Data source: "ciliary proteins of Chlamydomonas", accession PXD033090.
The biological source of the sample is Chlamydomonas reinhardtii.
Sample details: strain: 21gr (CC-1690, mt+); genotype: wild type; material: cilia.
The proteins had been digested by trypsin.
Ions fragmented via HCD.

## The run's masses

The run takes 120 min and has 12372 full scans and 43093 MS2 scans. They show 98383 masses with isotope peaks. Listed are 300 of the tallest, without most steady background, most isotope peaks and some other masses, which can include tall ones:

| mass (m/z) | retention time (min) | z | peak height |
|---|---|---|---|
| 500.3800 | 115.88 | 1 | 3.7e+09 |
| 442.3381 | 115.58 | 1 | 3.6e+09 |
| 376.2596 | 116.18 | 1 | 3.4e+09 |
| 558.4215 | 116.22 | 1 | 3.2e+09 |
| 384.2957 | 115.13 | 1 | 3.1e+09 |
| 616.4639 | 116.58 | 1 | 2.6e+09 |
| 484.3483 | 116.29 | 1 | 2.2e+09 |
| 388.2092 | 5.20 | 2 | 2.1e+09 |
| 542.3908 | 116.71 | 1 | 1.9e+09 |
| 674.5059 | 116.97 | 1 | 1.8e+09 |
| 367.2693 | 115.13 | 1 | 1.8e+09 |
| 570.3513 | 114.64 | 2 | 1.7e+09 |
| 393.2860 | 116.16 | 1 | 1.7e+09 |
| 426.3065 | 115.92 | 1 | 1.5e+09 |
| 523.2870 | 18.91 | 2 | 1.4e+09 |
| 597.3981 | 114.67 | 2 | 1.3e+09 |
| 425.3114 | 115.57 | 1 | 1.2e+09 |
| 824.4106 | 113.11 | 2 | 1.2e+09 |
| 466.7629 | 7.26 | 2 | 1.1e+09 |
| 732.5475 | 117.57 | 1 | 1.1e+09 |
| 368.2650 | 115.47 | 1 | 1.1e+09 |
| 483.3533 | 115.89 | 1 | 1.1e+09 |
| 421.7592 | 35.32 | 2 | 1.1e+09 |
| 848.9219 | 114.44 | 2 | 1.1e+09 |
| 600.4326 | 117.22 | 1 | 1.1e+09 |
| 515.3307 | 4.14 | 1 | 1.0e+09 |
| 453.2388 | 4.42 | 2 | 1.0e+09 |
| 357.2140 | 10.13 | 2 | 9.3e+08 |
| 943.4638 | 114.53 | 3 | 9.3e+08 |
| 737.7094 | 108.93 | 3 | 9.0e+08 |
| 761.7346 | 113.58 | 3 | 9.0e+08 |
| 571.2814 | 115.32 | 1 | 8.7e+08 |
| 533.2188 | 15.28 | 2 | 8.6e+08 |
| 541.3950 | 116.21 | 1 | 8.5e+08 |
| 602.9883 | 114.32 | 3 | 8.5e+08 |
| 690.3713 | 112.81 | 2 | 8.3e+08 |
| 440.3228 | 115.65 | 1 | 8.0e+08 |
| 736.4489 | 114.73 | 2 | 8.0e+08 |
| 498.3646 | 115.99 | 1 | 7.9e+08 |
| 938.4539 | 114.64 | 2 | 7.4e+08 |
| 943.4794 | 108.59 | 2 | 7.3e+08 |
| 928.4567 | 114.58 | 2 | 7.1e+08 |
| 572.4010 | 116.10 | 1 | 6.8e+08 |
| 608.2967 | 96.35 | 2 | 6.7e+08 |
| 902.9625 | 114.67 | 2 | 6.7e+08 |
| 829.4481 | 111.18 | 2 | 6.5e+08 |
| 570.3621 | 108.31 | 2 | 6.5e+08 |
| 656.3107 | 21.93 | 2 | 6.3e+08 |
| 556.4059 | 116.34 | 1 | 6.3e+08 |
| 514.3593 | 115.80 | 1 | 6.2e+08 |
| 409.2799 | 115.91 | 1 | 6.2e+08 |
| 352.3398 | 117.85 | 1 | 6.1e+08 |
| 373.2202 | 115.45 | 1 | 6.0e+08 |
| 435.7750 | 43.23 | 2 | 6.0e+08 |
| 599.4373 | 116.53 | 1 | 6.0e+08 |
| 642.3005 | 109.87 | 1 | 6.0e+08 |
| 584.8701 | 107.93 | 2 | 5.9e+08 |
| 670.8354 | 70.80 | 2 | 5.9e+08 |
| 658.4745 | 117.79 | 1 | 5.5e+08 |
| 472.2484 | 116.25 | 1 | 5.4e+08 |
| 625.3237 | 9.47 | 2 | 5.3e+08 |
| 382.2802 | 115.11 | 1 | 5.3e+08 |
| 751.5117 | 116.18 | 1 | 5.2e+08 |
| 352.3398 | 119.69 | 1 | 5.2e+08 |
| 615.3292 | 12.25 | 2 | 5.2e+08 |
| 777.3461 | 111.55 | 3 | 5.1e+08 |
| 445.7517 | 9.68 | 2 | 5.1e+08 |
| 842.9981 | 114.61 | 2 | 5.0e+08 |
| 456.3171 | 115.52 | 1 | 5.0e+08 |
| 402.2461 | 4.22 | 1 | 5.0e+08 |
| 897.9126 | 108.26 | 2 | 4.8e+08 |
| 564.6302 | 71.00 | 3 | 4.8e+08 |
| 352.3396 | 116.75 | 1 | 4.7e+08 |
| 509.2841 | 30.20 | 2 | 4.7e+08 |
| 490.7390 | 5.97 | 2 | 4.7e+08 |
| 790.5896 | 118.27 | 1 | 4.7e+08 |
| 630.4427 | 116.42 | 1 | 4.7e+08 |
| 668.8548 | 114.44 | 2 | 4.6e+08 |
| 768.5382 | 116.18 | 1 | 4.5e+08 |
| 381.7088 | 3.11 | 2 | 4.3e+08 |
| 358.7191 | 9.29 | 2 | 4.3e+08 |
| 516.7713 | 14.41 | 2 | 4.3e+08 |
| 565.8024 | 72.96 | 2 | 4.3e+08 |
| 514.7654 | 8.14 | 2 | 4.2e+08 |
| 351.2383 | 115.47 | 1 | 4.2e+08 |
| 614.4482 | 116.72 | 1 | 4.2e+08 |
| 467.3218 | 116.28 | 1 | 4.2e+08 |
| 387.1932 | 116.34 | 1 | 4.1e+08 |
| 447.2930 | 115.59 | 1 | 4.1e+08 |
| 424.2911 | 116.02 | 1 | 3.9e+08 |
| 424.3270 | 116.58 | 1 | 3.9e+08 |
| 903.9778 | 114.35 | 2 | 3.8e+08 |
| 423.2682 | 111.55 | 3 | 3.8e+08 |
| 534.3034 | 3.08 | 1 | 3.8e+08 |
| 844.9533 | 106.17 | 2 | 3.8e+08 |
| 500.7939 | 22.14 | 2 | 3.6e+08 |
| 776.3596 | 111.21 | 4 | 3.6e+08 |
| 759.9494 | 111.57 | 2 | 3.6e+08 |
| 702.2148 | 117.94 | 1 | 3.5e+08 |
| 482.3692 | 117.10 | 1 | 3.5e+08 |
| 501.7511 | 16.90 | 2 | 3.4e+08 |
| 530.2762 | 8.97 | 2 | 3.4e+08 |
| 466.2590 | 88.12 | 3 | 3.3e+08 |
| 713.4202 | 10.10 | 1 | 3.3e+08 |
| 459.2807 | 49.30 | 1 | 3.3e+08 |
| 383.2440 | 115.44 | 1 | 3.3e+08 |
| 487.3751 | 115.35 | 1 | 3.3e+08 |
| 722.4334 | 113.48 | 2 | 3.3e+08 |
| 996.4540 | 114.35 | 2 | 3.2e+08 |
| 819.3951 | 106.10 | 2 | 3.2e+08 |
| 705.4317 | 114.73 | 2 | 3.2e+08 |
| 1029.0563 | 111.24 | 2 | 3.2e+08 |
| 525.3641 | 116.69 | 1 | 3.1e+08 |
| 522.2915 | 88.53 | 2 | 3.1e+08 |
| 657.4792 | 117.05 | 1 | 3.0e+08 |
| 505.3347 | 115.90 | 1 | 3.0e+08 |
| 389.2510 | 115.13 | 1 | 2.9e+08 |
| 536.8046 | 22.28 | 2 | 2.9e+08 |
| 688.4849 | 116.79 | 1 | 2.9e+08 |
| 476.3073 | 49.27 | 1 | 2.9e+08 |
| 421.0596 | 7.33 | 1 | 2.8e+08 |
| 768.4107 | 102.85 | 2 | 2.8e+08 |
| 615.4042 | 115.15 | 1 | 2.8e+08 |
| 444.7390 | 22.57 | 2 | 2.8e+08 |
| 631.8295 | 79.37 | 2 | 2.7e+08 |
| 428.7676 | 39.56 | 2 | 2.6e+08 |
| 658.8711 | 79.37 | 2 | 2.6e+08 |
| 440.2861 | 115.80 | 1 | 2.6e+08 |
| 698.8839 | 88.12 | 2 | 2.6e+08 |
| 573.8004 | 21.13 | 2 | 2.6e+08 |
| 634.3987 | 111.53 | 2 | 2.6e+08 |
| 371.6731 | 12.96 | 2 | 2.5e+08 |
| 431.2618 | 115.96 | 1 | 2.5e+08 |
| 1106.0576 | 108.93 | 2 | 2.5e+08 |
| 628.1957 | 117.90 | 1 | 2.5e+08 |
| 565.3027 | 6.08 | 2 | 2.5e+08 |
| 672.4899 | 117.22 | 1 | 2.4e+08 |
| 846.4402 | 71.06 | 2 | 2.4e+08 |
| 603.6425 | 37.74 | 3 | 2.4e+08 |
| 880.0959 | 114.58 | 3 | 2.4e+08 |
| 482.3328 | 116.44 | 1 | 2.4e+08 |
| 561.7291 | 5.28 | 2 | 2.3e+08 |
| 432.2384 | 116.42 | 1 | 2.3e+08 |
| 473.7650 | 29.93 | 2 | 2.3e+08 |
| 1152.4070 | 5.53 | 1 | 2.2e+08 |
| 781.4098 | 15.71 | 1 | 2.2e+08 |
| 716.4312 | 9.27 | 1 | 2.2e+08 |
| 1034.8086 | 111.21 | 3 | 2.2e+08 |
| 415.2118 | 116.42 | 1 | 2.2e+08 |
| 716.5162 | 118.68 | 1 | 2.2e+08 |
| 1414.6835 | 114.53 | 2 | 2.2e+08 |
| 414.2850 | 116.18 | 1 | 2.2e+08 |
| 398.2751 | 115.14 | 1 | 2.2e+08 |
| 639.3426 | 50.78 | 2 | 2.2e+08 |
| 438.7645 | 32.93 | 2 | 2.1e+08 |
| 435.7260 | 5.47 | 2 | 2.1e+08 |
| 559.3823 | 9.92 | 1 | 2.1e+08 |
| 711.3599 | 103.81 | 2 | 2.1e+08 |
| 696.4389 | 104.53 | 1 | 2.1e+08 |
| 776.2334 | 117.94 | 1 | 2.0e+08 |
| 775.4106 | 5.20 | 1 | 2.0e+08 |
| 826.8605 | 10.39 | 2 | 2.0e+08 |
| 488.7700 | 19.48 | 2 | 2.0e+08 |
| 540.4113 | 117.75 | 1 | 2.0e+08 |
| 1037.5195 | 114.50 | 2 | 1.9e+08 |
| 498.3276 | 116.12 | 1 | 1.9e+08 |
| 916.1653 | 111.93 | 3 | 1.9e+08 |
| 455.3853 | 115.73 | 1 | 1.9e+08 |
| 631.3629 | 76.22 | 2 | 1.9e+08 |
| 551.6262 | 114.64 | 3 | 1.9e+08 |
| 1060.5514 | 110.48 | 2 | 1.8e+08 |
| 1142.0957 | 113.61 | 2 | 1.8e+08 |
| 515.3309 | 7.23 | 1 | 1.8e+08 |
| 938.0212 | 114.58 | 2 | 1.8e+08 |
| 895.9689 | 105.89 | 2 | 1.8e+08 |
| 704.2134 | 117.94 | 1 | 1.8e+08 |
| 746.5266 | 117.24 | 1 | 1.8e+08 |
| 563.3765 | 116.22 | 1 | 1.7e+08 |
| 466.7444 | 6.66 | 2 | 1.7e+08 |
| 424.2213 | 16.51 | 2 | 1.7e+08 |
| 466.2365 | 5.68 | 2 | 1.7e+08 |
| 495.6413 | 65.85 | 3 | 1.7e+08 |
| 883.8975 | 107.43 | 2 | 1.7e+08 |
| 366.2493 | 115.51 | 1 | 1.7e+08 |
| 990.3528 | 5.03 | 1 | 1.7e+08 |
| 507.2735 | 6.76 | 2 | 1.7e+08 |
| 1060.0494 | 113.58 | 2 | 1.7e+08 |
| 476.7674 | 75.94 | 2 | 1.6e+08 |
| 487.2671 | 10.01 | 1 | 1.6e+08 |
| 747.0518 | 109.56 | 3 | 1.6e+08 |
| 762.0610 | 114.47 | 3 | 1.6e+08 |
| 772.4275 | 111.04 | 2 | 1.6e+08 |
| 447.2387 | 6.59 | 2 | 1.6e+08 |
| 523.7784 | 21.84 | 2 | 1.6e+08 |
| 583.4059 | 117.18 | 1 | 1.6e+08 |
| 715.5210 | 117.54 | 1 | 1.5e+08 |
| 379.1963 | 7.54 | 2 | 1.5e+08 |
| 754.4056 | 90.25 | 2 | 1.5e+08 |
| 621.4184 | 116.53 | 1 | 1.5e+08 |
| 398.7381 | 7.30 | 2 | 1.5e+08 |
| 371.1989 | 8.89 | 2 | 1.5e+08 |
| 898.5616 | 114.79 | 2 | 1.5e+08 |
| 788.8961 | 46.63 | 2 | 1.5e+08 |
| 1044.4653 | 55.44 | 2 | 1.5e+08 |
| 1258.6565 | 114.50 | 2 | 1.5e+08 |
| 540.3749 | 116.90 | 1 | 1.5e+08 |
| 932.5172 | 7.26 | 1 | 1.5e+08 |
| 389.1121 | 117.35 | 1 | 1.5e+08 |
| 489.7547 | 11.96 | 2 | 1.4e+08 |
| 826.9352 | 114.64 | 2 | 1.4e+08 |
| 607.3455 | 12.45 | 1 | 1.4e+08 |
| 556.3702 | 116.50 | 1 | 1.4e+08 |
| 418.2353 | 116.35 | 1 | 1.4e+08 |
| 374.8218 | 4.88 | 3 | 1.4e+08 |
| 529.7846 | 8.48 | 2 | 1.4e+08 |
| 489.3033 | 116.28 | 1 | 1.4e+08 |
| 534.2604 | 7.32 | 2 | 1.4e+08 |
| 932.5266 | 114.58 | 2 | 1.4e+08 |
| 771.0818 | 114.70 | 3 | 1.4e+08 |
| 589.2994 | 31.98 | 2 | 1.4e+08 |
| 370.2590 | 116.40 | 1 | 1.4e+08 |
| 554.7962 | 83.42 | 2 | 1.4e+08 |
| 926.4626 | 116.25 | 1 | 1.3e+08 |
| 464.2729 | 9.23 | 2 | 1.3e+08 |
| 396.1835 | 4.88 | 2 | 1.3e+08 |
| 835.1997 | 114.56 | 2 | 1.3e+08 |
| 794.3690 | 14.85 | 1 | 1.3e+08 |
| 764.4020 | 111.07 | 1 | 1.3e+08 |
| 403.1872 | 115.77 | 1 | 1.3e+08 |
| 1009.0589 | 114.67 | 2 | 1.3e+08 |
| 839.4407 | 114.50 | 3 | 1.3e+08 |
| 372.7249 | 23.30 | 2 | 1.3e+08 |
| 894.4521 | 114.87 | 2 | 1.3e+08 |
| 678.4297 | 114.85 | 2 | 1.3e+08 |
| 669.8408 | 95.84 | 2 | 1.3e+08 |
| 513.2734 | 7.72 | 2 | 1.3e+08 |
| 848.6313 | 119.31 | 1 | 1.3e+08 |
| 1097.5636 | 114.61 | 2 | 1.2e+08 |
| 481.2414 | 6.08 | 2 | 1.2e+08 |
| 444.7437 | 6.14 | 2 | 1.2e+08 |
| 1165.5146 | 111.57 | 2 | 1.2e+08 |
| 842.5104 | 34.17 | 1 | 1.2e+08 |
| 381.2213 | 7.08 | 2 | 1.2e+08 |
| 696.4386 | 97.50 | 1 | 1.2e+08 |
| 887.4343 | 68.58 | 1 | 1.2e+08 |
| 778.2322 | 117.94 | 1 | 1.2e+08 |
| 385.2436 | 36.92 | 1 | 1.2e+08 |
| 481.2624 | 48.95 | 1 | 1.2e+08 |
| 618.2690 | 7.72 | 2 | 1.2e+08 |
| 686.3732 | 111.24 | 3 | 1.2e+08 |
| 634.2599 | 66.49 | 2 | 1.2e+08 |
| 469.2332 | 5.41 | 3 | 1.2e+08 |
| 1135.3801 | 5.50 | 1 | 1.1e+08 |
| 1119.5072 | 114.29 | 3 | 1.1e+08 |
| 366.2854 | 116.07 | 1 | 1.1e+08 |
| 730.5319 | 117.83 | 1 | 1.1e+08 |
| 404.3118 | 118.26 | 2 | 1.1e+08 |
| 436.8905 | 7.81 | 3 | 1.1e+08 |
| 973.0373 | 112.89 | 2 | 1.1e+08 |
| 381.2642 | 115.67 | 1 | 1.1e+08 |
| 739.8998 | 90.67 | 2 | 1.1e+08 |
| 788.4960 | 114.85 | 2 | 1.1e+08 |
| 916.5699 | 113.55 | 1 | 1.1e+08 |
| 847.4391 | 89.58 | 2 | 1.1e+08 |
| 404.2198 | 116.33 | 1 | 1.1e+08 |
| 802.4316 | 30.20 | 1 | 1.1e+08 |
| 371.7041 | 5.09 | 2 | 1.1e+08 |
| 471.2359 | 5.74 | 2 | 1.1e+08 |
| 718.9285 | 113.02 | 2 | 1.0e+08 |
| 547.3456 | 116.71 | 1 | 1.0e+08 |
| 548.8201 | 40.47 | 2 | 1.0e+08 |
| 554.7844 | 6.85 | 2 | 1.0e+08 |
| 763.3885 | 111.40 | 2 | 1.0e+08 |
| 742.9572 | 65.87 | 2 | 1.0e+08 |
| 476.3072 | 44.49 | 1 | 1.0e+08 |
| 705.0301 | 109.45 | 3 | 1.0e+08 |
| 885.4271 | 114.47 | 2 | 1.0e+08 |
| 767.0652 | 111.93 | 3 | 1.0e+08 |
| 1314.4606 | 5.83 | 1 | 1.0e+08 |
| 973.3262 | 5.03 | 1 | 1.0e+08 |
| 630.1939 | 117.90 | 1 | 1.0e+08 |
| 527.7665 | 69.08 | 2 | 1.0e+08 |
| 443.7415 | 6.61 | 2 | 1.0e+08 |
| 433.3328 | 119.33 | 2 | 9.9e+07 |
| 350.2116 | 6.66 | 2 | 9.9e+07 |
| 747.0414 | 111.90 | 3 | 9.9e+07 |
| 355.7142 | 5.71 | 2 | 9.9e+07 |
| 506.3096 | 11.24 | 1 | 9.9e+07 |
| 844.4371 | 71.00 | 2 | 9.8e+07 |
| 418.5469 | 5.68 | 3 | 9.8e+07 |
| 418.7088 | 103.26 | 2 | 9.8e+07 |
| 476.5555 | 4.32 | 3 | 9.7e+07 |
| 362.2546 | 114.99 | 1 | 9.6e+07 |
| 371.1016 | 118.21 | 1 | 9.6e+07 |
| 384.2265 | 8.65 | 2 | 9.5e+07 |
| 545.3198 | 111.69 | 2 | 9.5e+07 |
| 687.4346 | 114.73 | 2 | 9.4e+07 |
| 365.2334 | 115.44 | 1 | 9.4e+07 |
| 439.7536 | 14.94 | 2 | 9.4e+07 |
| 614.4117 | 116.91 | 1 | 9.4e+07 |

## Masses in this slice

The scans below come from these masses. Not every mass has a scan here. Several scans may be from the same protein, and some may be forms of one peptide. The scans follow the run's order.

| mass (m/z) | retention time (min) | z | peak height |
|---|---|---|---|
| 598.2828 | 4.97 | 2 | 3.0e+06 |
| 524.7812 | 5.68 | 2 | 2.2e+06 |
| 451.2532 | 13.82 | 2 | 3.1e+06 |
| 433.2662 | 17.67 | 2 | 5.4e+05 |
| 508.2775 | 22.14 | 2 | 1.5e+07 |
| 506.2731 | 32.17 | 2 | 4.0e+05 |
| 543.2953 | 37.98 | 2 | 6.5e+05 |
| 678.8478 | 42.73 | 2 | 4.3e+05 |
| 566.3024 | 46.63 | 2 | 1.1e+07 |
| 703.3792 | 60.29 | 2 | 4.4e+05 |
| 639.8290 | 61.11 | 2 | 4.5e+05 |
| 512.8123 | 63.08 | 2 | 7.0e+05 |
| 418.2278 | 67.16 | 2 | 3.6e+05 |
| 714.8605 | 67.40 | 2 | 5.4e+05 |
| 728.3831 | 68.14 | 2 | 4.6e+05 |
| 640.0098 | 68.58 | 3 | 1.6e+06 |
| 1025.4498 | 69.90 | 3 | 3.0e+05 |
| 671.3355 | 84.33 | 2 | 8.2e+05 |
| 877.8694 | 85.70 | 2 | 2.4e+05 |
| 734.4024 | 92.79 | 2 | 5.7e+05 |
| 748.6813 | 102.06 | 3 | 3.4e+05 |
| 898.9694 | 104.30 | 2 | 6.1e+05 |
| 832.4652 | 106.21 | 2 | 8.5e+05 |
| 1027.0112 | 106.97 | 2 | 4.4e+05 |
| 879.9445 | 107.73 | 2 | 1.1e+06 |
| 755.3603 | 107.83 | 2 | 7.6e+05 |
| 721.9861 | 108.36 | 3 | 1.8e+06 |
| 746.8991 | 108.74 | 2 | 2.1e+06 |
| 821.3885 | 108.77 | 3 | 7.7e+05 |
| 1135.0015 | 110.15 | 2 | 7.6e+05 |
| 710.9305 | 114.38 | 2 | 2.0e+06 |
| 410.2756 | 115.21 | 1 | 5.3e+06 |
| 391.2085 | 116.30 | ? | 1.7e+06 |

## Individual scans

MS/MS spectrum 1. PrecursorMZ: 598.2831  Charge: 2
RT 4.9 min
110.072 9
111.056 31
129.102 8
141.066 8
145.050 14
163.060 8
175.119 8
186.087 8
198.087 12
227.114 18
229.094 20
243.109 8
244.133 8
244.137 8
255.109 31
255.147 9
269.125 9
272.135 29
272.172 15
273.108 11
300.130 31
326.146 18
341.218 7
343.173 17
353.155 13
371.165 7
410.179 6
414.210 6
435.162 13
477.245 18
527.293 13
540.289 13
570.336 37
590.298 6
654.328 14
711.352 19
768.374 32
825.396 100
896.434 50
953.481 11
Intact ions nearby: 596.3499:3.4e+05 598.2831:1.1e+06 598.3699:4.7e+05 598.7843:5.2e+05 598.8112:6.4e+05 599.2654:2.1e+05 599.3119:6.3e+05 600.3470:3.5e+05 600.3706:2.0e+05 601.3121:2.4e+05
Peak labels: 825.396 = y11, 896.434 = y12, 768.374 = y10, 300.130 = b5, 272.135 = a5, 229.094 = b4, 711.352 = y9, 343.173 = a6, 272.172 = y2, 654.328 = y8, 353.155 = b6-H2O, 540.289 = y6, 269.125 = int(GGGP), 255.147 = y2-NH3, 175.119 = y1, 186.087 = int(GGA), 243.109 = int(GGGA), 371.165 = b6, 410.179 = b7-H2O
Best candidate: GGGGAAGGGGGPGGGPR, high
Protein: DUF4476 domain-containing protein (CHLRE_10g424600v5, A0A2K3D9F4)

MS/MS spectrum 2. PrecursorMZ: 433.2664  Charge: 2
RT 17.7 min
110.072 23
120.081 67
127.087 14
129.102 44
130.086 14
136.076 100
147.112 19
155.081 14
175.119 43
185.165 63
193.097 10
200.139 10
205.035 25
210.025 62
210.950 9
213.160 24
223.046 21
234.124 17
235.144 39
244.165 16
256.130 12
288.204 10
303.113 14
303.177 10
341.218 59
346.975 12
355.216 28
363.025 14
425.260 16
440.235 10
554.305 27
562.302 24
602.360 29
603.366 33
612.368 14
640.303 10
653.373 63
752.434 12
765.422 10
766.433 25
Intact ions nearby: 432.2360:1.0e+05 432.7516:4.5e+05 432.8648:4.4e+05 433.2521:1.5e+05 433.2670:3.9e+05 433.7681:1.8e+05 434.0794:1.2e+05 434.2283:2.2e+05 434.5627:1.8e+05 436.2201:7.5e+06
Peak labels: 185.165 = a2, 653.373 = y5, 175.119 = y1, 554.305 = y4, 213.160 = b2, 110.072 = immonium H, 425.260 = y3, 752.434 = y6, 288.204 = y2
Best candidate: LVVEHLR, high
Protein: Nephrocystin 3-like N-terminal domain-containing protein (CHLRE_03g159350v5, A0A2K3DW96)

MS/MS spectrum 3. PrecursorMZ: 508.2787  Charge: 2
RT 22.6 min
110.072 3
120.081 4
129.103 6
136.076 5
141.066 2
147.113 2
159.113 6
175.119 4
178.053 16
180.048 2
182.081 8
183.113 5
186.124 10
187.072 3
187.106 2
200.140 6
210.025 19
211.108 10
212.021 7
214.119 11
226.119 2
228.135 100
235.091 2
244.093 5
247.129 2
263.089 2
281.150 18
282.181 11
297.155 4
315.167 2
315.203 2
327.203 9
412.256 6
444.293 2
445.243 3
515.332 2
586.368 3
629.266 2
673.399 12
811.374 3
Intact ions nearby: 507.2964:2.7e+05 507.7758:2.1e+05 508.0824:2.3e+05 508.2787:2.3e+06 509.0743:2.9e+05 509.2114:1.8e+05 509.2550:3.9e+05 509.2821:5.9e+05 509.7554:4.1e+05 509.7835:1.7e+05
Peak labels: 673.399 = y7, 244.093 = b3, 175.119 = y1, 586.368 = y6, 187.072 = b2, 515.332 = y5, 444.293 = y4
Best candidate: ADGVSAAVVAR, fairly high
Protein: DUF4476 domain-containing protein (CHLRE_10g424600v5, A0A2K3D9F4)

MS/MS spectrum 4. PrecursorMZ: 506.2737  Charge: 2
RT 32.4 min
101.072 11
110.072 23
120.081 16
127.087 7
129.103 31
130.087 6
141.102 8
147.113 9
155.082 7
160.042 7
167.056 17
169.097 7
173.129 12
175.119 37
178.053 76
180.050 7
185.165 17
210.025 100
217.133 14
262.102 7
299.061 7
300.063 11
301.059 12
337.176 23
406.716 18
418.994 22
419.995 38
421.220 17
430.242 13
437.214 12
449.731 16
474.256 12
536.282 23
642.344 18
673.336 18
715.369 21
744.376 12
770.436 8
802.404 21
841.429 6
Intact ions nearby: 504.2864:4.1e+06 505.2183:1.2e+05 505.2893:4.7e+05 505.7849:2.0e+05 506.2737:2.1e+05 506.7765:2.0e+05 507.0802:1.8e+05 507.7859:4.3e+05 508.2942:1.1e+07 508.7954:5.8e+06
Peak labels: 175.119 = y1, 337.176 = y5 2+, 110.072 = immonium H, 536.282 = y4, 673.336 = y5, 421.220 = y7 2+, 120.081 = immonium F, 449.731 = y8 2+, 744.376 = y6, 437.214 = y3, 841.429 = y7
Best candidate: LGPAHVFDR, high
Protein: DUF4476 domain-containing protein (CHLRE_10g424600v5, A0A2K3D9F4)

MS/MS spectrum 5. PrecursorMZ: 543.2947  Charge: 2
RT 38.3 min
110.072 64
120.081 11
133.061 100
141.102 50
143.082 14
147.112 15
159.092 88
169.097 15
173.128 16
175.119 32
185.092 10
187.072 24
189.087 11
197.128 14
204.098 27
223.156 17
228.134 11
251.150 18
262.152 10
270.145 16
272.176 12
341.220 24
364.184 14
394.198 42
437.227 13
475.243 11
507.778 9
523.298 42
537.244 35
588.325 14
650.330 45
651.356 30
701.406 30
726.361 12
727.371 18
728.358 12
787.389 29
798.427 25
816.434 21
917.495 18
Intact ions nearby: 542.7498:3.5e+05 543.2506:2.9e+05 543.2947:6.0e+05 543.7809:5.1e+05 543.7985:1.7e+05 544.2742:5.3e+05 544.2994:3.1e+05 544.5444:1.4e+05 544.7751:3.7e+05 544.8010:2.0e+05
Peak labels: 523.298 = y5, 175.119 = y1, 651.356 = y7, 798.427 = y8, 270.145 = b3-H2O, 189.087 = b2, 120.081 = immonium F, 262.152 = y5 2+
Best candidate: TSVFGAPPPGR, fairly high
Protein: Nephrocystin 3-like N-terminal domain-containing protein (CHLRE_03g159350v5, A0A2K3DW96)

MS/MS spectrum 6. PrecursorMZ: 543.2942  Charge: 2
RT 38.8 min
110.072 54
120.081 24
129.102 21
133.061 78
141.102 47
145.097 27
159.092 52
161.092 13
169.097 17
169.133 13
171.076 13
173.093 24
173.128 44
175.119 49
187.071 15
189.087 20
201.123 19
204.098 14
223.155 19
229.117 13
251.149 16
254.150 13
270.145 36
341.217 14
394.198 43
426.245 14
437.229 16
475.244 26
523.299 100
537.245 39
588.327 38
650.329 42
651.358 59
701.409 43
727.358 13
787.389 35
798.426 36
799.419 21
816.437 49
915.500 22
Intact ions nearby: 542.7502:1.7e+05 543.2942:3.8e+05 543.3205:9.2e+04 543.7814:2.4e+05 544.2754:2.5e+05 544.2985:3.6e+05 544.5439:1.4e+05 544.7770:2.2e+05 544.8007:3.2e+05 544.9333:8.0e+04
The same precursor as scan 5. Recurring here: that scan's b2, y1, y5, y7 and y8.
Peak labels: 523.299 = y5, 651.358 = y7, 175.119 = y1, 798.426 = y8, 270.145 = b3-H2O, 120.081 = immonium F, 189.087 = b2, 426.245 = y4, 161.092 = a2, 171.076 = b2-H2O
Best candidate: TSVFGAPPPGR, high
Protein: Nephrocystin 3-like N-terminal domain-containing protein (CHLRE_03g159350v5, A0A2K3DW96)

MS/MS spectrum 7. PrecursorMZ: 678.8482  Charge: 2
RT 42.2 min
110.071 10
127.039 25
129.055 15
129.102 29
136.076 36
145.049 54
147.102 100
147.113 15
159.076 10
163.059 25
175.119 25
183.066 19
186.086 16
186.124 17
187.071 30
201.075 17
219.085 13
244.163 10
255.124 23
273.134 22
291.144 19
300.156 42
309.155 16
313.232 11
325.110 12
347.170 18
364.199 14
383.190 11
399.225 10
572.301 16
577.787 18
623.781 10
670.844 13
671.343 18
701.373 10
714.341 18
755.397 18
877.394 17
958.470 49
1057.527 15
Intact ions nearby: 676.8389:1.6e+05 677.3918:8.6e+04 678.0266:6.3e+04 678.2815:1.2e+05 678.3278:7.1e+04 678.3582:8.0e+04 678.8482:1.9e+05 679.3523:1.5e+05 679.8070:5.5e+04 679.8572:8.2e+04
Peak labels: 958.470 = y12, 300.156 = b3, 187.071 = b2, 175.119 = y1, 714.341 = b9, 159.076 = a2, 399.225 = b4
Best candidate: DALVGGSGGGGGLSPR, medium
Protein: Nephrocystin 3-like N-terminal domain-containing protein (CHLRE_03g159350v5, A0A2K3DW96), if the peptide is right

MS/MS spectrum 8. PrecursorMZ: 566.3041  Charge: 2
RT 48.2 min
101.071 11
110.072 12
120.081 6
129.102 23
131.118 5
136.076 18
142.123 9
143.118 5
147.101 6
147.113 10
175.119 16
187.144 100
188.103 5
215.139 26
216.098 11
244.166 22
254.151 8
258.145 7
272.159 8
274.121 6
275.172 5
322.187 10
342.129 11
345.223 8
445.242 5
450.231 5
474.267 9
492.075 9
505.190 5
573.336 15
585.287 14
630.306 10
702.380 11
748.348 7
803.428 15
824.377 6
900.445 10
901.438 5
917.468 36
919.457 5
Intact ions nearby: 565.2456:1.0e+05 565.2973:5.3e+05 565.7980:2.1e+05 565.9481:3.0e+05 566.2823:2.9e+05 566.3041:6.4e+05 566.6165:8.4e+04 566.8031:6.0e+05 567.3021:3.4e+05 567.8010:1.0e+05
Peak labels: 187.144 = a2, 917.468 = y8, 215.139 = b2, 175.119 = y1, 573.336 = y5, 803.428 = y7, 702.380 = y6, 216.098 = int(NT), 900.445 = y8-NH3, 474.267 = y4, 345.223 = y3, 188.103 = int(NT-CO), 450.231 = y8-H2O 2+
Best candidate: TLNTEVEGLR, high
Protein: Uncharacterized protein (CHLRE_09g407750v5, A8J7T8)

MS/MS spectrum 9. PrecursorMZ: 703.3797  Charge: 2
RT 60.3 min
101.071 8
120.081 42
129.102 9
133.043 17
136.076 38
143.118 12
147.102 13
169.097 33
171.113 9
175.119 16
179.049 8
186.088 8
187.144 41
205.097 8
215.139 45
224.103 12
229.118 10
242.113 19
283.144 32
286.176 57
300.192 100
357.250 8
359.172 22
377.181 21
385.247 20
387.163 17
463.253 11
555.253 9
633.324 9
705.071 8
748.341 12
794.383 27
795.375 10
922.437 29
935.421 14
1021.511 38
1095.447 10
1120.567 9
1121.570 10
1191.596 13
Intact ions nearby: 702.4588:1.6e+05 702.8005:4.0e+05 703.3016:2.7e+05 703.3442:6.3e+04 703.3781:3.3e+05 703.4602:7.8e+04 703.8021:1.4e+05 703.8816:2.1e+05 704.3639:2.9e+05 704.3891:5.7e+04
Peak labels: 286.176 = b3, 215.139 = b2, 187.144 = a2, 1021.511 = y9, 922.437 = y8, 794.383 = y7, 385.247 = b4, 133.043 = immonium C(cam), 175.119 = y1, 1121.570 = y10 M+1, 1120.567 = y10, 101.071 = immonium Q, 357.250 = a4
Best candidate: TLAVVQSC(+57.02)STAIR, high
Protein: Nephrocystin 3-like N-terminal domain-containing protein (CHLRE_03g159350v5, A0A2K3DW96)

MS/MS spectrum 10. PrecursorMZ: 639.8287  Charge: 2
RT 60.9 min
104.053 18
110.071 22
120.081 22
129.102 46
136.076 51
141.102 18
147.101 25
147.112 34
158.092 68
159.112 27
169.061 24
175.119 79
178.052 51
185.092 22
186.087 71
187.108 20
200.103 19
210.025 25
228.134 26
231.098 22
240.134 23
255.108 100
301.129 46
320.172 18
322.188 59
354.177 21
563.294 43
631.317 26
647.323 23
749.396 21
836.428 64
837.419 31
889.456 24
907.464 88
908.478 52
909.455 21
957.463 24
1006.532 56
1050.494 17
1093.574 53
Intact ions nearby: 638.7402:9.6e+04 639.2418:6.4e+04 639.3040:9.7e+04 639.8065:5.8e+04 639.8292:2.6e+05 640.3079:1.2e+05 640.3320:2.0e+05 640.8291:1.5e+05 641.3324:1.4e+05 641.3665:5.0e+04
Peak labels: 255.108 = b3-H2O, 907.464 = y9, 175.119 = y1, 186.087 = b2, 158.092 = a2, 836.428 = y8, 1006.532 = y10, 1093.574 = y11, 563.294 = y5, 159.112 = int(SV-CO), 631.317 = prec-NH3 2+, 889.456 = y9-H2O, 169.061 = b2-NH3, 354.177 = b4-H2O, 749.396 = y7, 187.108 = int(SV), 104.053 = immonium M
Best candidate: NASVASSVGMLSR, high
Protein: DUF4476 domain-containing protein (CHLRE_10g424600v5, A0A2K3D9F4)

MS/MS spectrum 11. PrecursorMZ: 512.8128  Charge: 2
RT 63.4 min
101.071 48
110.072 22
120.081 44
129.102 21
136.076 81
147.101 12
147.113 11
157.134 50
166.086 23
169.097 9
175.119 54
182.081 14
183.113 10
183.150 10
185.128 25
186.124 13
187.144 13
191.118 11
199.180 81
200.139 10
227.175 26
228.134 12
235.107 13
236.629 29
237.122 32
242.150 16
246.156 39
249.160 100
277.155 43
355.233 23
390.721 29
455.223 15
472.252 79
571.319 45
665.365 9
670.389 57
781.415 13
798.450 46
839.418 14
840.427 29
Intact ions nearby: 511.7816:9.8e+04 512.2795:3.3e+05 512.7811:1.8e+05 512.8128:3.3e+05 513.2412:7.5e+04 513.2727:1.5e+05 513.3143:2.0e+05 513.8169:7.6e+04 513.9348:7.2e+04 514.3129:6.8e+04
Peak labels: 199.180 = a2, 472.252 = y4, 670.389 = y6, 175.119 = y1, 101.071 = immonium Q, 798.450 = y7, 571.319 = y5, 277.155 = y5-H2O 2+, 246.156 = y2, 390.721 = y7-H2O 2+, 236.629 = y4 2+, 227.175 = b2, 355.233 = b3, 242.150 = int(LQ), 455.223 = y4-NH3, 781.415 = y7-NH3, 228.134 = int(QV), 200.139 = int(QV-CO)
Best candidate: LLQVVPEAR, high
Protein: Nephrocystin 3-like N-terminal domain-containing protein (CHLRE_03g159350v5, A0A2K3DW96)

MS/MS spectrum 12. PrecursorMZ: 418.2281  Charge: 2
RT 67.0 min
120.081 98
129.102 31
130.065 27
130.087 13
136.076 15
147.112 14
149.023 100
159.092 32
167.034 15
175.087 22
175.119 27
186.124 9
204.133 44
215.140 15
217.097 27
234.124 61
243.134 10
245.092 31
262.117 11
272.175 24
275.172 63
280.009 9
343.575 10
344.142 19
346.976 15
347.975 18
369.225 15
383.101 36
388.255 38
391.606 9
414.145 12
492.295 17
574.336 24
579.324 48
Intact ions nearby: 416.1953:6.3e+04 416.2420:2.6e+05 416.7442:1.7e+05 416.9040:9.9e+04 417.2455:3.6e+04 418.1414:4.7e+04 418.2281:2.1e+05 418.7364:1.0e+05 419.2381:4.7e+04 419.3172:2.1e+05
Peak labels: 120.081 = immonium F, 275.172 = y3, 234.124 = a2, 204.133 = y2, 388.255 = y4, 159.092 = immonium W, 129.102 = y1-H2O, 245.092 = b2-NH3, 574.336 = y5, 147.112 = y1, 130.087 = y1-NH3, 262.117 = b2, 186.124 = y2-H2O
Best candidate: NFWLAGK, high
Protein: Tyrosine-protein kinase ephrin type A/B receptor-like domain-containing protein (CHLRE_06g309900v5, A0A2K3DRK8)

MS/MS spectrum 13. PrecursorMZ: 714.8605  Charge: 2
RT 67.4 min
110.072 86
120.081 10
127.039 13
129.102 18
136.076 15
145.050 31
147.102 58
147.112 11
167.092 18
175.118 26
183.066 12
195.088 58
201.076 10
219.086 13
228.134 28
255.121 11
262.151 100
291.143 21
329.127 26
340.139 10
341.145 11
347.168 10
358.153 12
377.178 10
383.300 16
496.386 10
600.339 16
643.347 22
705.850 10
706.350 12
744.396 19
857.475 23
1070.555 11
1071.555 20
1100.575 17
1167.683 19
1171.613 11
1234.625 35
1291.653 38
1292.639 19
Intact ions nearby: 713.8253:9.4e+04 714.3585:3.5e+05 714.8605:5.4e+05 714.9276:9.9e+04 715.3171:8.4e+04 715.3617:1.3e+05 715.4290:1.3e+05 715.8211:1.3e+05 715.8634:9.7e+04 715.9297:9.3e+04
Peak labels: 329.127 = b3, 175.118 = y1, 857.475 = y9, 643.347 = y7, 744.396 = y8, 1100.575 = y11, 706.350 = prec-H2O 2+ M+1, 1171.613 = y12, 705.850 = prec-H2O 2+
Best candidate: C(+57.02)PAGWITPAAGTAR, fairly high
Protein: Tyrosine-protein kinase ephrin type A/B receptor-like domain-containing protein (CHLRE_06g309900v5, A0A2K3DRK8)

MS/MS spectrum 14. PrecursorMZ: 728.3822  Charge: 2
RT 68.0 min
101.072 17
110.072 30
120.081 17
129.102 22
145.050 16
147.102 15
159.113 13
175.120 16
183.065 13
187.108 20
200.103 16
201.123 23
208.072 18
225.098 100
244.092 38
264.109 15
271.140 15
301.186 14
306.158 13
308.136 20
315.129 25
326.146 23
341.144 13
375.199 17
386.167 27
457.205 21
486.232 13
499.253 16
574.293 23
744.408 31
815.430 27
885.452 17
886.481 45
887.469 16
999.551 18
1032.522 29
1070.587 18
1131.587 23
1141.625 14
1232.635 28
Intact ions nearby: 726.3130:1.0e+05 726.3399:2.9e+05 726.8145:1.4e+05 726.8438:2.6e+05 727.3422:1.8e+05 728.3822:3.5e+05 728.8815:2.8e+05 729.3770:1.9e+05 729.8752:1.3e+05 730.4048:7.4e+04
Peak labels: 886.481 = y9, 244.092 = b3, 744.408 = y7, 386.167 = b5, 815.430 = y8, 315.129 = b4, 574.293 = y5, 129.102 = y1-H2O, 457.205 = b6, 1070.587 = y11, 999.551 = y10, 375.199 = y3, 101.072 = immonium Q, 200.103 = int(GAA), 271.140 = int(GAAA), 1141.625 = y12, 486.232 = y4-NH3
Best candidate: ADGAAALAAGLAQNNK, high
Protein: DUF4476 domain-containing protein (CHLRE_10g424600v5, A0A2K3D9F4)

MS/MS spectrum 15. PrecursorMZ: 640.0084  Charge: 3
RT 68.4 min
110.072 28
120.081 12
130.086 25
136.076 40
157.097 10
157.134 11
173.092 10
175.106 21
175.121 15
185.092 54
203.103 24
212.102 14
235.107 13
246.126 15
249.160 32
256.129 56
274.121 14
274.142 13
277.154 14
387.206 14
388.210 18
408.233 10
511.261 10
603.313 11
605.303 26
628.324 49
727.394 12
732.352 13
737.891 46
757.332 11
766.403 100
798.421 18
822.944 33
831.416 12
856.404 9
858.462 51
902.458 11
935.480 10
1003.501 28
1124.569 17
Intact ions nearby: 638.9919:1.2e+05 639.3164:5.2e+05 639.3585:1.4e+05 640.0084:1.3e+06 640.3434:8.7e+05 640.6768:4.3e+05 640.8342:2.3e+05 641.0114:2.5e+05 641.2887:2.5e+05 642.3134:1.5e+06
Peak labels: 628.324 = y5, 110.072 = immonium H, 798.421 = y7, 175.121 = y1, 727.394 = y6, 935.480 = y8
Best candidate: VPNTGTGAVSVHAVPPVC(+57.02)R, fairly high
Protein: Nephrocystin 3-like N-terminal domain-containing protein (CHLRE_03g159350v5, A0A2K3DW96)

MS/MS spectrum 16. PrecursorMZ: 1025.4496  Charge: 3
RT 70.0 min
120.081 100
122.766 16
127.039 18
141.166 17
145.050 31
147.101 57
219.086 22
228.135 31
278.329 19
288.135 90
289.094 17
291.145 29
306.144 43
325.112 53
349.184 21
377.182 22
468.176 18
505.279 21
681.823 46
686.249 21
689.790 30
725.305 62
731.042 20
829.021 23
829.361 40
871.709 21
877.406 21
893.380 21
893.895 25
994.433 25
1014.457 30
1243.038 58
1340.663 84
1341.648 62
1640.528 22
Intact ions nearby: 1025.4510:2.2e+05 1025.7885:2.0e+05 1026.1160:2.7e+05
Peak labels: 120.081 = immonium F, 288.135 = b3-H2O, 1243.038 = y25 2+, 306.144 = b3, 994.433 = y10, 377.182 = b4, 349.184 = a4, 893.380 = y18 2+
Best candidate: GTFAPDPGASVC(+57.02)QPC(+57.02)PAGTHAAATGSTGC(+57.02)NR as its M+1 isotope, low
Protein: Tyrosine-protein kinase ephrin type A/B receptor-like domain-containing protein (CHLRE_06g309900v5, A0A2K3DRK8), if the peptide is right

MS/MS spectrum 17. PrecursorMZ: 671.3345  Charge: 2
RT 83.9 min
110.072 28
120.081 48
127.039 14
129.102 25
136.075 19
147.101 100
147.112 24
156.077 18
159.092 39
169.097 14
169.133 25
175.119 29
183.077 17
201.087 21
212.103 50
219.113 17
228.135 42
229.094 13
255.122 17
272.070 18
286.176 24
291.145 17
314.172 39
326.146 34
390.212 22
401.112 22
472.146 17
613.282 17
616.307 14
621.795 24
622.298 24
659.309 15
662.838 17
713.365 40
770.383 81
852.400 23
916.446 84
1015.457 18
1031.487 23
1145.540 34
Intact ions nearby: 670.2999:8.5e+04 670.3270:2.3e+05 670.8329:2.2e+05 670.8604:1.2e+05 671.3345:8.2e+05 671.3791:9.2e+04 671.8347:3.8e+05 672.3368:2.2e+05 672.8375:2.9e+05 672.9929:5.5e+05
Peak labels: 770.383 = y7, 120.081 = immonium F, 713.365 = y6, 159.092 = immonium W, 1145.540 = y10, 326.146 = int(PNN), 129.102 = y1-H2O, 169.133 = a2, 622.298 = y11 2+ M+1, 621.795 = y11 2+, 147.112 = y1, 1031.487 = y9, 390.212 = y3, 613.282 = y11-NH3 2+, 616.307 = y5
Best candidate: VPNNFGPPEGWK, high
Protein: DUF4476 domain-containing protein (CHLRE_10g424600v5, A0A2K3D9F4)

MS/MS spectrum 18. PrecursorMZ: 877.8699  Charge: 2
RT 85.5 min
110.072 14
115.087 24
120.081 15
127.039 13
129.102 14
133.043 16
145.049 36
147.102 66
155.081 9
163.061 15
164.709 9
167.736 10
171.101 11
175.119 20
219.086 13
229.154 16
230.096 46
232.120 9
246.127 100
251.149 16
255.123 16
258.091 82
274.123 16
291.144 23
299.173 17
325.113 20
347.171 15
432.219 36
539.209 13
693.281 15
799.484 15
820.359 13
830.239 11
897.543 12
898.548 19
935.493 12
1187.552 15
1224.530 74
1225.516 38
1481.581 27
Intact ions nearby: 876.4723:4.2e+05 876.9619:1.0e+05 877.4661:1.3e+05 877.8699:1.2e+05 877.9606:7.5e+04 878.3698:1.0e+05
Peak labels: 246.127 = a2, 1224.530 = y11, 432.219 = y4, 175.119 = y1, 274.123 = b2, 133.043 = a1, 820.359 = y7
Best candidate: C(+57.02)IPC(+57.02)PSGYWSDEGAR, medium
Protein: Tyrosine-protein kinase ephrin type A/B receptor-like domain-containing protein (CHLRE_06g309900v5, A0A2K3DRK8), if the peptide is right

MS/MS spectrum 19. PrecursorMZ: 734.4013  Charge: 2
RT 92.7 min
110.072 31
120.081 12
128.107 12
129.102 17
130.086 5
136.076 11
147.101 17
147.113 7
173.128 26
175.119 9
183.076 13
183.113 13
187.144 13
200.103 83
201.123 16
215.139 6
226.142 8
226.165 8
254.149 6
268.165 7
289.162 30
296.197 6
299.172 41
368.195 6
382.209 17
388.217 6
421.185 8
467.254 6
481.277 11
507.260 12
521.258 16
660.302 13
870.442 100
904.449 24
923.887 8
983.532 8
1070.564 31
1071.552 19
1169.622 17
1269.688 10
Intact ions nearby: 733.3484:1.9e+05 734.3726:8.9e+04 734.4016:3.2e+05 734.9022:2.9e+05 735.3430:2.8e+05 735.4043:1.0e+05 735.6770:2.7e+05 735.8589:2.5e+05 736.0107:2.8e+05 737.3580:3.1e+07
Peak labels: 870.442 = y10, 200.103 = b2, 299.172 = b3, 1070.564 = y12, 289.162 = y3, 173.128 = int(SL-CO), 1169.622 = y13, 201.123 = int(SL), 183.113 = int(SL-H2O), 183.076 = b2-NH3, 660.302 = y8, 175.119 = y1, 983.532 = y11, 268.165 = int(PIG), 467.254 = b5-H2O
Best candidate: AQVVSLPIGAGADGGR, high
Protein: Nephrocystin 3-like N-terminal domain-containing protein (CHLRE_03g159350v5, A0A2K3DW96)

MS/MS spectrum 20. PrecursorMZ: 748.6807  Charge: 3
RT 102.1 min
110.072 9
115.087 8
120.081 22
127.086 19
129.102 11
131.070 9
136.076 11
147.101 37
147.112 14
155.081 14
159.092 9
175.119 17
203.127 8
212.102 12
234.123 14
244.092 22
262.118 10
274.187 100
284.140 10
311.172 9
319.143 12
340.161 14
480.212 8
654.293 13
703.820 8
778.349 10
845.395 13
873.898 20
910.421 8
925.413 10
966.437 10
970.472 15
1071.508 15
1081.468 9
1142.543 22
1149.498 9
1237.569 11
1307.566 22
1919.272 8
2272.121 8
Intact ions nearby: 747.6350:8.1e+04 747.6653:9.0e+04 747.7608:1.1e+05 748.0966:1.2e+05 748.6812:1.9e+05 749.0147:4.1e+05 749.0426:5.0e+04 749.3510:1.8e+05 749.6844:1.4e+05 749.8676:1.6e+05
Peak labels: 274.187 = y2, 120.081 = immonium F, 1307.566 = y12, 873.898 = y16 2+, 127.086 = int(GP-CO), 175.119 = y1, 340.161 = int(PGGAG), 155.081 = int(GP), 845.395 = y15 2+, 654.293 = y12 2+, 212.102 = int(GPG), 925.413 = y8, 778.349 = y7, 966.437 = y19 2+, 1149.498 = y10, 159.092 = immonium W, 110.072 = immonium H, 480.212 = b7-H2O, 703.820 = y13 2+
Best candidate: GTGPGGAGPWVSASHFC(+57.02)SAADVR, fairly high
Protein: Nephrocystin 3-like N-terminal domain-containing protein (CHLRE_03g159350v5, A0A2K3DW96)

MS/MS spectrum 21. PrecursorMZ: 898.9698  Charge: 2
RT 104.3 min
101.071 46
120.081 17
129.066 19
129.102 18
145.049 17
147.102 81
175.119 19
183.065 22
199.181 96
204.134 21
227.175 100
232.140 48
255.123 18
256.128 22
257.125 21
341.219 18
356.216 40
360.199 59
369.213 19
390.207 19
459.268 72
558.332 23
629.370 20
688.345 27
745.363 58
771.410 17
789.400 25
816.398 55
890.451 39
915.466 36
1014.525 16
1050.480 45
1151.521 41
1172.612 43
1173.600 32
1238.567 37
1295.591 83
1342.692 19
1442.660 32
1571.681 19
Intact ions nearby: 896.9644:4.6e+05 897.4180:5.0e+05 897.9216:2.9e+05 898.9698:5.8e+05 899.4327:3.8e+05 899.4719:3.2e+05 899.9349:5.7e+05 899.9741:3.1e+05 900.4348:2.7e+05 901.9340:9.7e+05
Peak labels: 745.363 = y8, 816.398 = y9, 101.071 = a2, 1172.612 = y13, 890.451 = prec-NH3 2+, 915.466 = y10, 688.345 = y7, 256.128 = int(PTG), 257.125 = b3, 204.134 = y2, 129.066 = b2, 369.213 = int(PTGL), 390.207 = y3, 1342.692 = y15, 129.102 = y1-H2O, 1014.525 = y11
Best candidate: AGQPTGLGTVVAGPSGGWGK, high
Protein: DUF4476 domain-containing protein (CHLRE_10g424600v5, A0A2K3D9F4)
Likely co-fragmented peptide: LLEFGSTC(+57.02)TC(+57.02)AVVQGR, charge 2, m/z 899.44; its peaks: 175.119 = y1, 227.175 = b2, 232.140 = y2, 356.216 = b3, 360.199 = y3, 459.268 = y4, 558.332 = y5, 629.370 = y6, 789.400 = y7, 1050.480 = y9, 1151.521 = y10, 1238.567 = y11

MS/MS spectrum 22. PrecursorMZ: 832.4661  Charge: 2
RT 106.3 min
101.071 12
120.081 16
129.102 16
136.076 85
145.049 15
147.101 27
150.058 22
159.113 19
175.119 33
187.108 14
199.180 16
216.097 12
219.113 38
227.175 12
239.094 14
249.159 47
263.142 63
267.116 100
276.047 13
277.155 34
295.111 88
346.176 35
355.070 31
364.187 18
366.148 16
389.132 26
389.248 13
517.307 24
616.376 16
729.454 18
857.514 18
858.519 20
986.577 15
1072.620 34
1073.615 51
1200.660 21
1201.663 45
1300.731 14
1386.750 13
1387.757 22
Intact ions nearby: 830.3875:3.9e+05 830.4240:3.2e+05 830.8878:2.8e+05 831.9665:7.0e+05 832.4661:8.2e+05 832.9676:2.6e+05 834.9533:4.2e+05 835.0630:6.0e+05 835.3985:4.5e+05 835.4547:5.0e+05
Peak labels: 136.076 = immonium Y, 1073.615 = y9 M+1, 249.159 = a2, 1201.663 = y10 M+1, 346.176 = b3-H2O, 1072.620 = y9, 277.155 = b2, 175.119 = y1, 517.307 = y4, 1387.757 = y12 M+1, 1200.660 = y10, 858.519 = y7 M+1, 729.454 = y6, 857.514 = y7, 364.187 = b3, 616.376 = y5, 389.248 = y3, 1386.750 = y12, 101.071 = immonium Q
Best candidate: LYSVQSQQLVQTLR as its M+1 isotope, high
Protein: Nephrocystin 3-like N-terminal domain-containing protein (CHLRE_03g159350v5, A0A2K3DW96)

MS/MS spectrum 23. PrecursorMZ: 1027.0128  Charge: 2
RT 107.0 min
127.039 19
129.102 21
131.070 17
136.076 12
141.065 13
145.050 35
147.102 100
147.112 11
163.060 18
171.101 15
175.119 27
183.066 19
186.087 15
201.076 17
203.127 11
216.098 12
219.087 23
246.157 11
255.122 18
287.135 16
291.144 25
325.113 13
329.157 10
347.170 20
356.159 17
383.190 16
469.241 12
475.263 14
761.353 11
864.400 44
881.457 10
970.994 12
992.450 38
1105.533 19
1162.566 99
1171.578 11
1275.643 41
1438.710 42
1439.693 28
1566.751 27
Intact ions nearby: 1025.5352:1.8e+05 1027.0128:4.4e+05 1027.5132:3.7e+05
Peak labels: 1162.566 = y12, 864.400 = y9, 1438.710 = y14, 1275.643 = y13, 992.450 = y10, 1566.751 = y15, 175.119 = y1, 1105.533 = y11, 356.159 = b4-H2O, 287.135 = b3, 186.087 = b2, 475.263 = y5, 469.241 = b5-H2O, 136.076 = immonium Y, 216.098 = int(NT), 246.157 = y2, 761.353 = b7-NH3
Best candidate: ANTSLQYLGLQGSNMSAAAR, high
Protein: DUF4476 domain-containing protein (CHLRE_10g424600v5, A0A2K3D9F4)

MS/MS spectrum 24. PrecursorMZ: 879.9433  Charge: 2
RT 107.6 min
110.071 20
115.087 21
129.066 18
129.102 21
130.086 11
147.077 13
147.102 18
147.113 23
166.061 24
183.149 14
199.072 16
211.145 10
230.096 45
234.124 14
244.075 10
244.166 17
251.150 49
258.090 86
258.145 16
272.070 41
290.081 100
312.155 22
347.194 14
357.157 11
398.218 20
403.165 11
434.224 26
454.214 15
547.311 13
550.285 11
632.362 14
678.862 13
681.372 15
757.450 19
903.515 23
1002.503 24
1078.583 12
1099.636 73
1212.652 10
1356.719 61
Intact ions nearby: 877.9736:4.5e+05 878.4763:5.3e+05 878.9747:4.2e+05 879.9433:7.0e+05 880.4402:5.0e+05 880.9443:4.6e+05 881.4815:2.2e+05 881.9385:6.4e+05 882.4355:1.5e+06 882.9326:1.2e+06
Peak labels: 290.081 = b2, 1099.636 = y11, 1356.719 = y13, 272.070 = b2-H2O, 903.515 = y9, 147.113 = y1, 129.102 = y1-H2O, 244.166 = y2, 258.145 = int(VGT), 454.214 = int(PC(+57.02)PV), 632.362 = y6, 678.862 = y13 2+, 130.086 = y1-NH3, 403.165 = b3, 357.157 = int(C(+57.02)PV)
Best candidate: EC(+57.02)IPC(+57.02)PVGTITVSTPK, fairly high
Protein: Tyrosine-protein kinase ephrin type A/B receptor-like domain-containing protein (CHLRE_06g309900v5, A0A2K3DRK8)

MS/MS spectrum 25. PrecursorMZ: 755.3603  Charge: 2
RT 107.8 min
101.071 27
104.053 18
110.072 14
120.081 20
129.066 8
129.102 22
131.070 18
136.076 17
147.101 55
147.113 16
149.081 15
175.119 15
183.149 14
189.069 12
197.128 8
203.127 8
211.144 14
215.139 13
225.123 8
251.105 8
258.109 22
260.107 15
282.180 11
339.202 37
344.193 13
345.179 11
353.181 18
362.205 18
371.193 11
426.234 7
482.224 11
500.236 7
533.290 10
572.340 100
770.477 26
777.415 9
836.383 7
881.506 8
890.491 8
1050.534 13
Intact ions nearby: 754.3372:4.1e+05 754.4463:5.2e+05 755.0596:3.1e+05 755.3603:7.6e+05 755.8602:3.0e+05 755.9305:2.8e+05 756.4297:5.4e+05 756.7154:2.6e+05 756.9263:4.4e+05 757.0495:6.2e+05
Peak labels: 129.102 = y1-H2O, 104.053 = immonium M, 147.113 = y1, 260.107 = b3, 1050.534 = y9, 189.069 = b2, 533.290 = y5, 777.415 = y7, 890.491 = y8
Best candidate: MGAEAC(+57.02)LMLSEGIK, fairly high
Protein: DUF4476 domain-containing protein (CHLRE_10g424600v5, A0A2K3D9F4)

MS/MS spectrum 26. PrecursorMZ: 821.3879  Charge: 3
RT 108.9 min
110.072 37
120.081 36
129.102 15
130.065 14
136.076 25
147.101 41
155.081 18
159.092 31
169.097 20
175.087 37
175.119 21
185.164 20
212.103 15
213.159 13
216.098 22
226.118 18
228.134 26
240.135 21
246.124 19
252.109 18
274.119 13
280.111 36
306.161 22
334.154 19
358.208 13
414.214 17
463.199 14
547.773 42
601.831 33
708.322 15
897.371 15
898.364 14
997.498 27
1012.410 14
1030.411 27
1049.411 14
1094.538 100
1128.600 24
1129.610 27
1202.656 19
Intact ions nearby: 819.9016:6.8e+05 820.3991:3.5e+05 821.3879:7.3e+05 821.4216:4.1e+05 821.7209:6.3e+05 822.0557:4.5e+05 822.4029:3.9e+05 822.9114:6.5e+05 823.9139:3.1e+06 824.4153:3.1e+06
Peak labels: 1094.538 = y12, 547.773 = y12 2+, 110.072 = immonium H, 120.081 = immonium F, 240.135 = int(APA), 175.119 = y1, 212.103 = int(PGG), 1012.410 = b10-H2O
Best candidate: EADASHSFNAPAAVPGGGATFGAGFR, low
Protein: DUF4476 domain-containing protein (CHLRE_10g424600v5, A0A2K3D9F4), if the peptide is right

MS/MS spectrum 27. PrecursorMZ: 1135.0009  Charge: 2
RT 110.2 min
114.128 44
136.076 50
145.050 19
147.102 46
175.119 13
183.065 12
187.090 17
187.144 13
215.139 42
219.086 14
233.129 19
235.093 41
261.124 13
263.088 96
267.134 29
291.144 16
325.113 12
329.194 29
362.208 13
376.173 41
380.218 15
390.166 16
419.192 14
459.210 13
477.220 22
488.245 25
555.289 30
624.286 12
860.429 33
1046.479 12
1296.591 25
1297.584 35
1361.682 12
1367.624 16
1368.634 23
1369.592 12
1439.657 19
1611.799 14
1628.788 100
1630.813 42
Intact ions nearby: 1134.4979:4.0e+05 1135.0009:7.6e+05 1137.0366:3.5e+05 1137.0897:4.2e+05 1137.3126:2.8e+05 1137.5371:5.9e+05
Peak labels: 136.076 = immonium Y, 1297.584 = y12 M+1, 860.429 = y8, 555.289 = y5, 329.194 = y3, 1296.591 = y12, 1368.634 = y13 M+1, 1367.624 = y13, 175.119 = y1
Best candidate: GYYGPYEAAYSADGFTPEGPR as its M+1 isotope, fairly high
Protein: Tyrosine-protein kinase ephrin type A/B receptor-like domain-containing protein (CHLRE_06g309900v5, A0A2K3DRK8)

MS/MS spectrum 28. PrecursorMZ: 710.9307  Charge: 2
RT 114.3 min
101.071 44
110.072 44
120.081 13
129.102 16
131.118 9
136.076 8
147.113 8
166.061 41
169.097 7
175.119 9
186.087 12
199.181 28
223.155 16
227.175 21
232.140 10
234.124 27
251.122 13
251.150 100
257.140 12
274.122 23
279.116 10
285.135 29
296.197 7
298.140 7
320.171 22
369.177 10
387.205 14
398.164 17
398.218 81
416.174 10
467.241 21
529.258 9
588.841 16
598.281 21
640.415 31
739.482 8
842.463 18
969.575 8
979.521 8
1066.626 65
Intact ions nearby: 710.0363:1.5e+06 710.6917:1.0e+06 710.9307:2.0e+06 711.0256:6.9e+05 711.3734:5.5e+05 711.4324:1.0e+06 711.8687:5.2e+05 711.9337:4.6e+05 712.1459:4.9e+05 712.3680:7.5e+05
Peak labels: 1066.626 = y10, 101.071 = immonium Q, 640.415 = y6, 199.181 = a2, 227.175 = b2, 588.841 = y11-H2O 2+, 175.119 = y1, 969.575 = y9, 739.482 = y7
Best candidate: LLQPTEVPLAALR, high
Protein: Nephrocystin 3-like N-terminal domain-containing protein (CHLRE_03g159350v5, A0A2K3DW96)

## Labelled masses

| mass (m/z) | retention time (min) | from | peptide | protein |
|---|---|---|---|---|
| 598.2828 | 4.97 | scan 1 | GGGGAAGGGGGPGGGPR | DUF4476 domain-containing protein (A0A2K3D9F4) |
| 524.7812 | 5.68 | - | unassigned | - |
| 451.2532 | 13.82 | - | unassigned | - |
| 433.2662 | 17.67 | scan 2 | LVVEHLR | Nephrocystin 3-like N-terminal domain-containing protein (A0A2K3DW96) |
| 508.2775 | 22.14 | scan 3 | ADGVSAAVVAR | DUF4476 domain-containing protein (A0A2K3D9F4) |
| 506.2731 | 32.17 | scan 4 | LGPAHVFDR | DUF4476 domain-containing protein (A0A2K3D9F4) |
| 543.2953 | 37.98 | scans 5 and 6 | TSVFGAPPPGR | Nephrocystin 3-like N-terminal domain-containing protein (A0A2K3DW96) |
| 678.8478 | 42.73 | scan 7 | DALVGGSGGGGGLSPR (uncertain) | Nephrocystin 3-like N-terminal domain-containing protein (A0A2K3DW96), if the peptide is right |
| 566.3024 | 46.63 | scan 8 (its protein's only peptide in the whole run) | TLNTEVEGLR | Uncharacterized protein (A8J7T8) (rests on one peptide) |
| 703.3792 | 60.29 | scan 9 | TLAVVQSC(+57.02)STAIR | Nephrocystin 3-like N-terminal domain-containing protein (A0A2K3DW96) |
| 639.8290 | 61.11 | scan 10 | NASVASSVGMLSR | DUF4476 domain-containing protein (A0A2K3D9F4) |
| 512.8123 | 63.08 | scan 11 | LLQVVPEAR | Nephrocystin 3-like N-terminal domain-containing protein (A0A2K3DW96) |
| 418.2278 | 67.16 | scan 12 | NFWLAGK | Tyrosine-protein kinase ephrin type A/B receptor-like domain-containing protein (A0A2K3DRK8) |
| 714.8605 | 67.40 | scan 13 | C(+57.02)PAGWITPAAGTAR | Tyrosine-protein kinase ephrin type A/B receptor-like domain-containing protein (A0A2K3DRK8) |
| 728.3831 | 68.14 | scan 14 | ADGAAALAAGLAQNNK | DUF4476 domain-containing protein (A0A2K3D9F4) |
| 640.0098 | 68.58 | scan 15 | VPNTGTGAVSVHAVPPVC(+57.02)R | Nephrocystin 3-like N-terminal domain-containing protein (A0A2K3DW96) |
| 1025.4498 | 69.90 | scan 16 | GTFAPDPGASVC(+57.02)QPC(+57.02)PAGTHAAATGSTGC(+57.02)NR as its M+1 isotope (uncertain) | Tyrosine-protein kinase ephrin type A/B receptor-like domain-containing protein (A0A2K3DRK8), if the peptide is right |
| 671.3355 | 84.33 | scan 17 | VPNNFGPPEGWK | DUF4476 domain-containing protein (A0A2K3D9F4) |
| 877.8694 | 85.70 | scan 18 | C(+57.02)IPC(+57.02)PSGYWSDEGAR (uncertain) | Tyrosine-protein kinase ephrin type A/B receptor-like domain-containing protein (A0A2K3DRK8), if the peptide is right |
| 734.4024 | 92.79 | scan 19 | AQVVSLPIGAGADGGR | Nephrocystin 3-like N-terminal domain-containing protein (A0A2K3DW96) |
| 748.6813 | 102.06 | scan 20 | GTGPGGAGPWVSASHFC(+57.02)SAADVR | Nephrocystin 3-like N-terminal domain-containing protein (A0A2K3DW96) |
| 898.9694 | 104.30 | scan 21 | AGQPTGLGTVVAGPSGGWGK | DUF4476 domain-containing protein (A0A2K3D9F4) |
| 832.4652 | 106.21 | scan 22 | LYSVQSQQLVQTLR as its M+1 isotope | Nephrocystin 3-like N-terminal domain-containing protein (A0A2K3DW96) |
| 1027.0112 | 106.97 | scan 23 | ANTSLQYLGLQGSNMSAAAR | DUF4476 domain-containing protein (A0A2K3D9F4) |
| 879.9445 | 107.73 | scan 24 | EC(+57.02)IPC(+57.02)PVGTITVSTPK | Tyrosine-protein kinase ephrin type A/B receptor-like domain-containing protein (A0A2K3DRK8) |
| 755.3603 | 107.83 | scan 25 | MGAEAC(+57.02)LMLSEGIK | DUF4476 domain-containing protein (A0A2K3D9F4) |
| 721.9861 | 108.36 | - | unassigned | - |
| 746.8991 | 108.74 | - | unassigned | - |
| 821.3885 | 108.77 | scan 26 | EADASHSFNAPAAVPGGGATFGAGFR (uncertain) | DUF4476 domain-containing protein (A0A2K3D9F4), if the peptide is right |
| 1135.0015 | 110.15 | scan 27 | GYYGPYEAAYSADGFTPEGPR as its M+1 isotope | Tyrosine-protein kinase ephrin type A/B receptor-like domain-containing protein (A0A2K3DRK8) |
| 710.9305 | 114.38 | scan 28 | LLQPTEVPLAALR | Nephrocystin 3-like N-terminal domain-containing protein (A0A2K3DW96) |
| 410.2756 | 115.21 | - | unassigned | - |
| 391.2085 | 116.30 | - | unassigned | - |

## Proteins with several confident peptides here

- Scans 1, 3, 4, 10, 14, 17, 21, 23 and 25: 9 peptides of DUF4476 domain-containing protein (CHLRE_10g424600v5, A0A2K3D9F4). These scans cover residues 27-39, 495-505, 576-595, 921-937, 1046-1061, 1100-1113, 1142-1161, 1401-1412 and 1540-1548 of its 1919 residues. Scan 26 may belong here too.
- Scans 2, 5, 6, 9, 11, 15, 19, 20, 22 and 28: 9 peptides of Nephrocystin 3-like N-terminal domain-containing protein (CHLRE_03g159350v5, A0A2K3DW96). These scans cover residues 560-582, 714-720, 791-803, 1041-1059, 2284-2310, 2387-2402, 2594-2604 and 2851-2859 of its 3103 residues. Scan 7 may belong here too.
- Scans 12, 13, 24 and 27: 4 peptides of Tyrosine-protein kinase ephrin type A/B receptor-like domain-containing protein (CHLRE_06g309900v5, A0A2K3DRK8). These scans cover residues 109-124, 433-439, 625-638 and 663-683 of its 928 residues. Scans 16 and 18 may belong here too.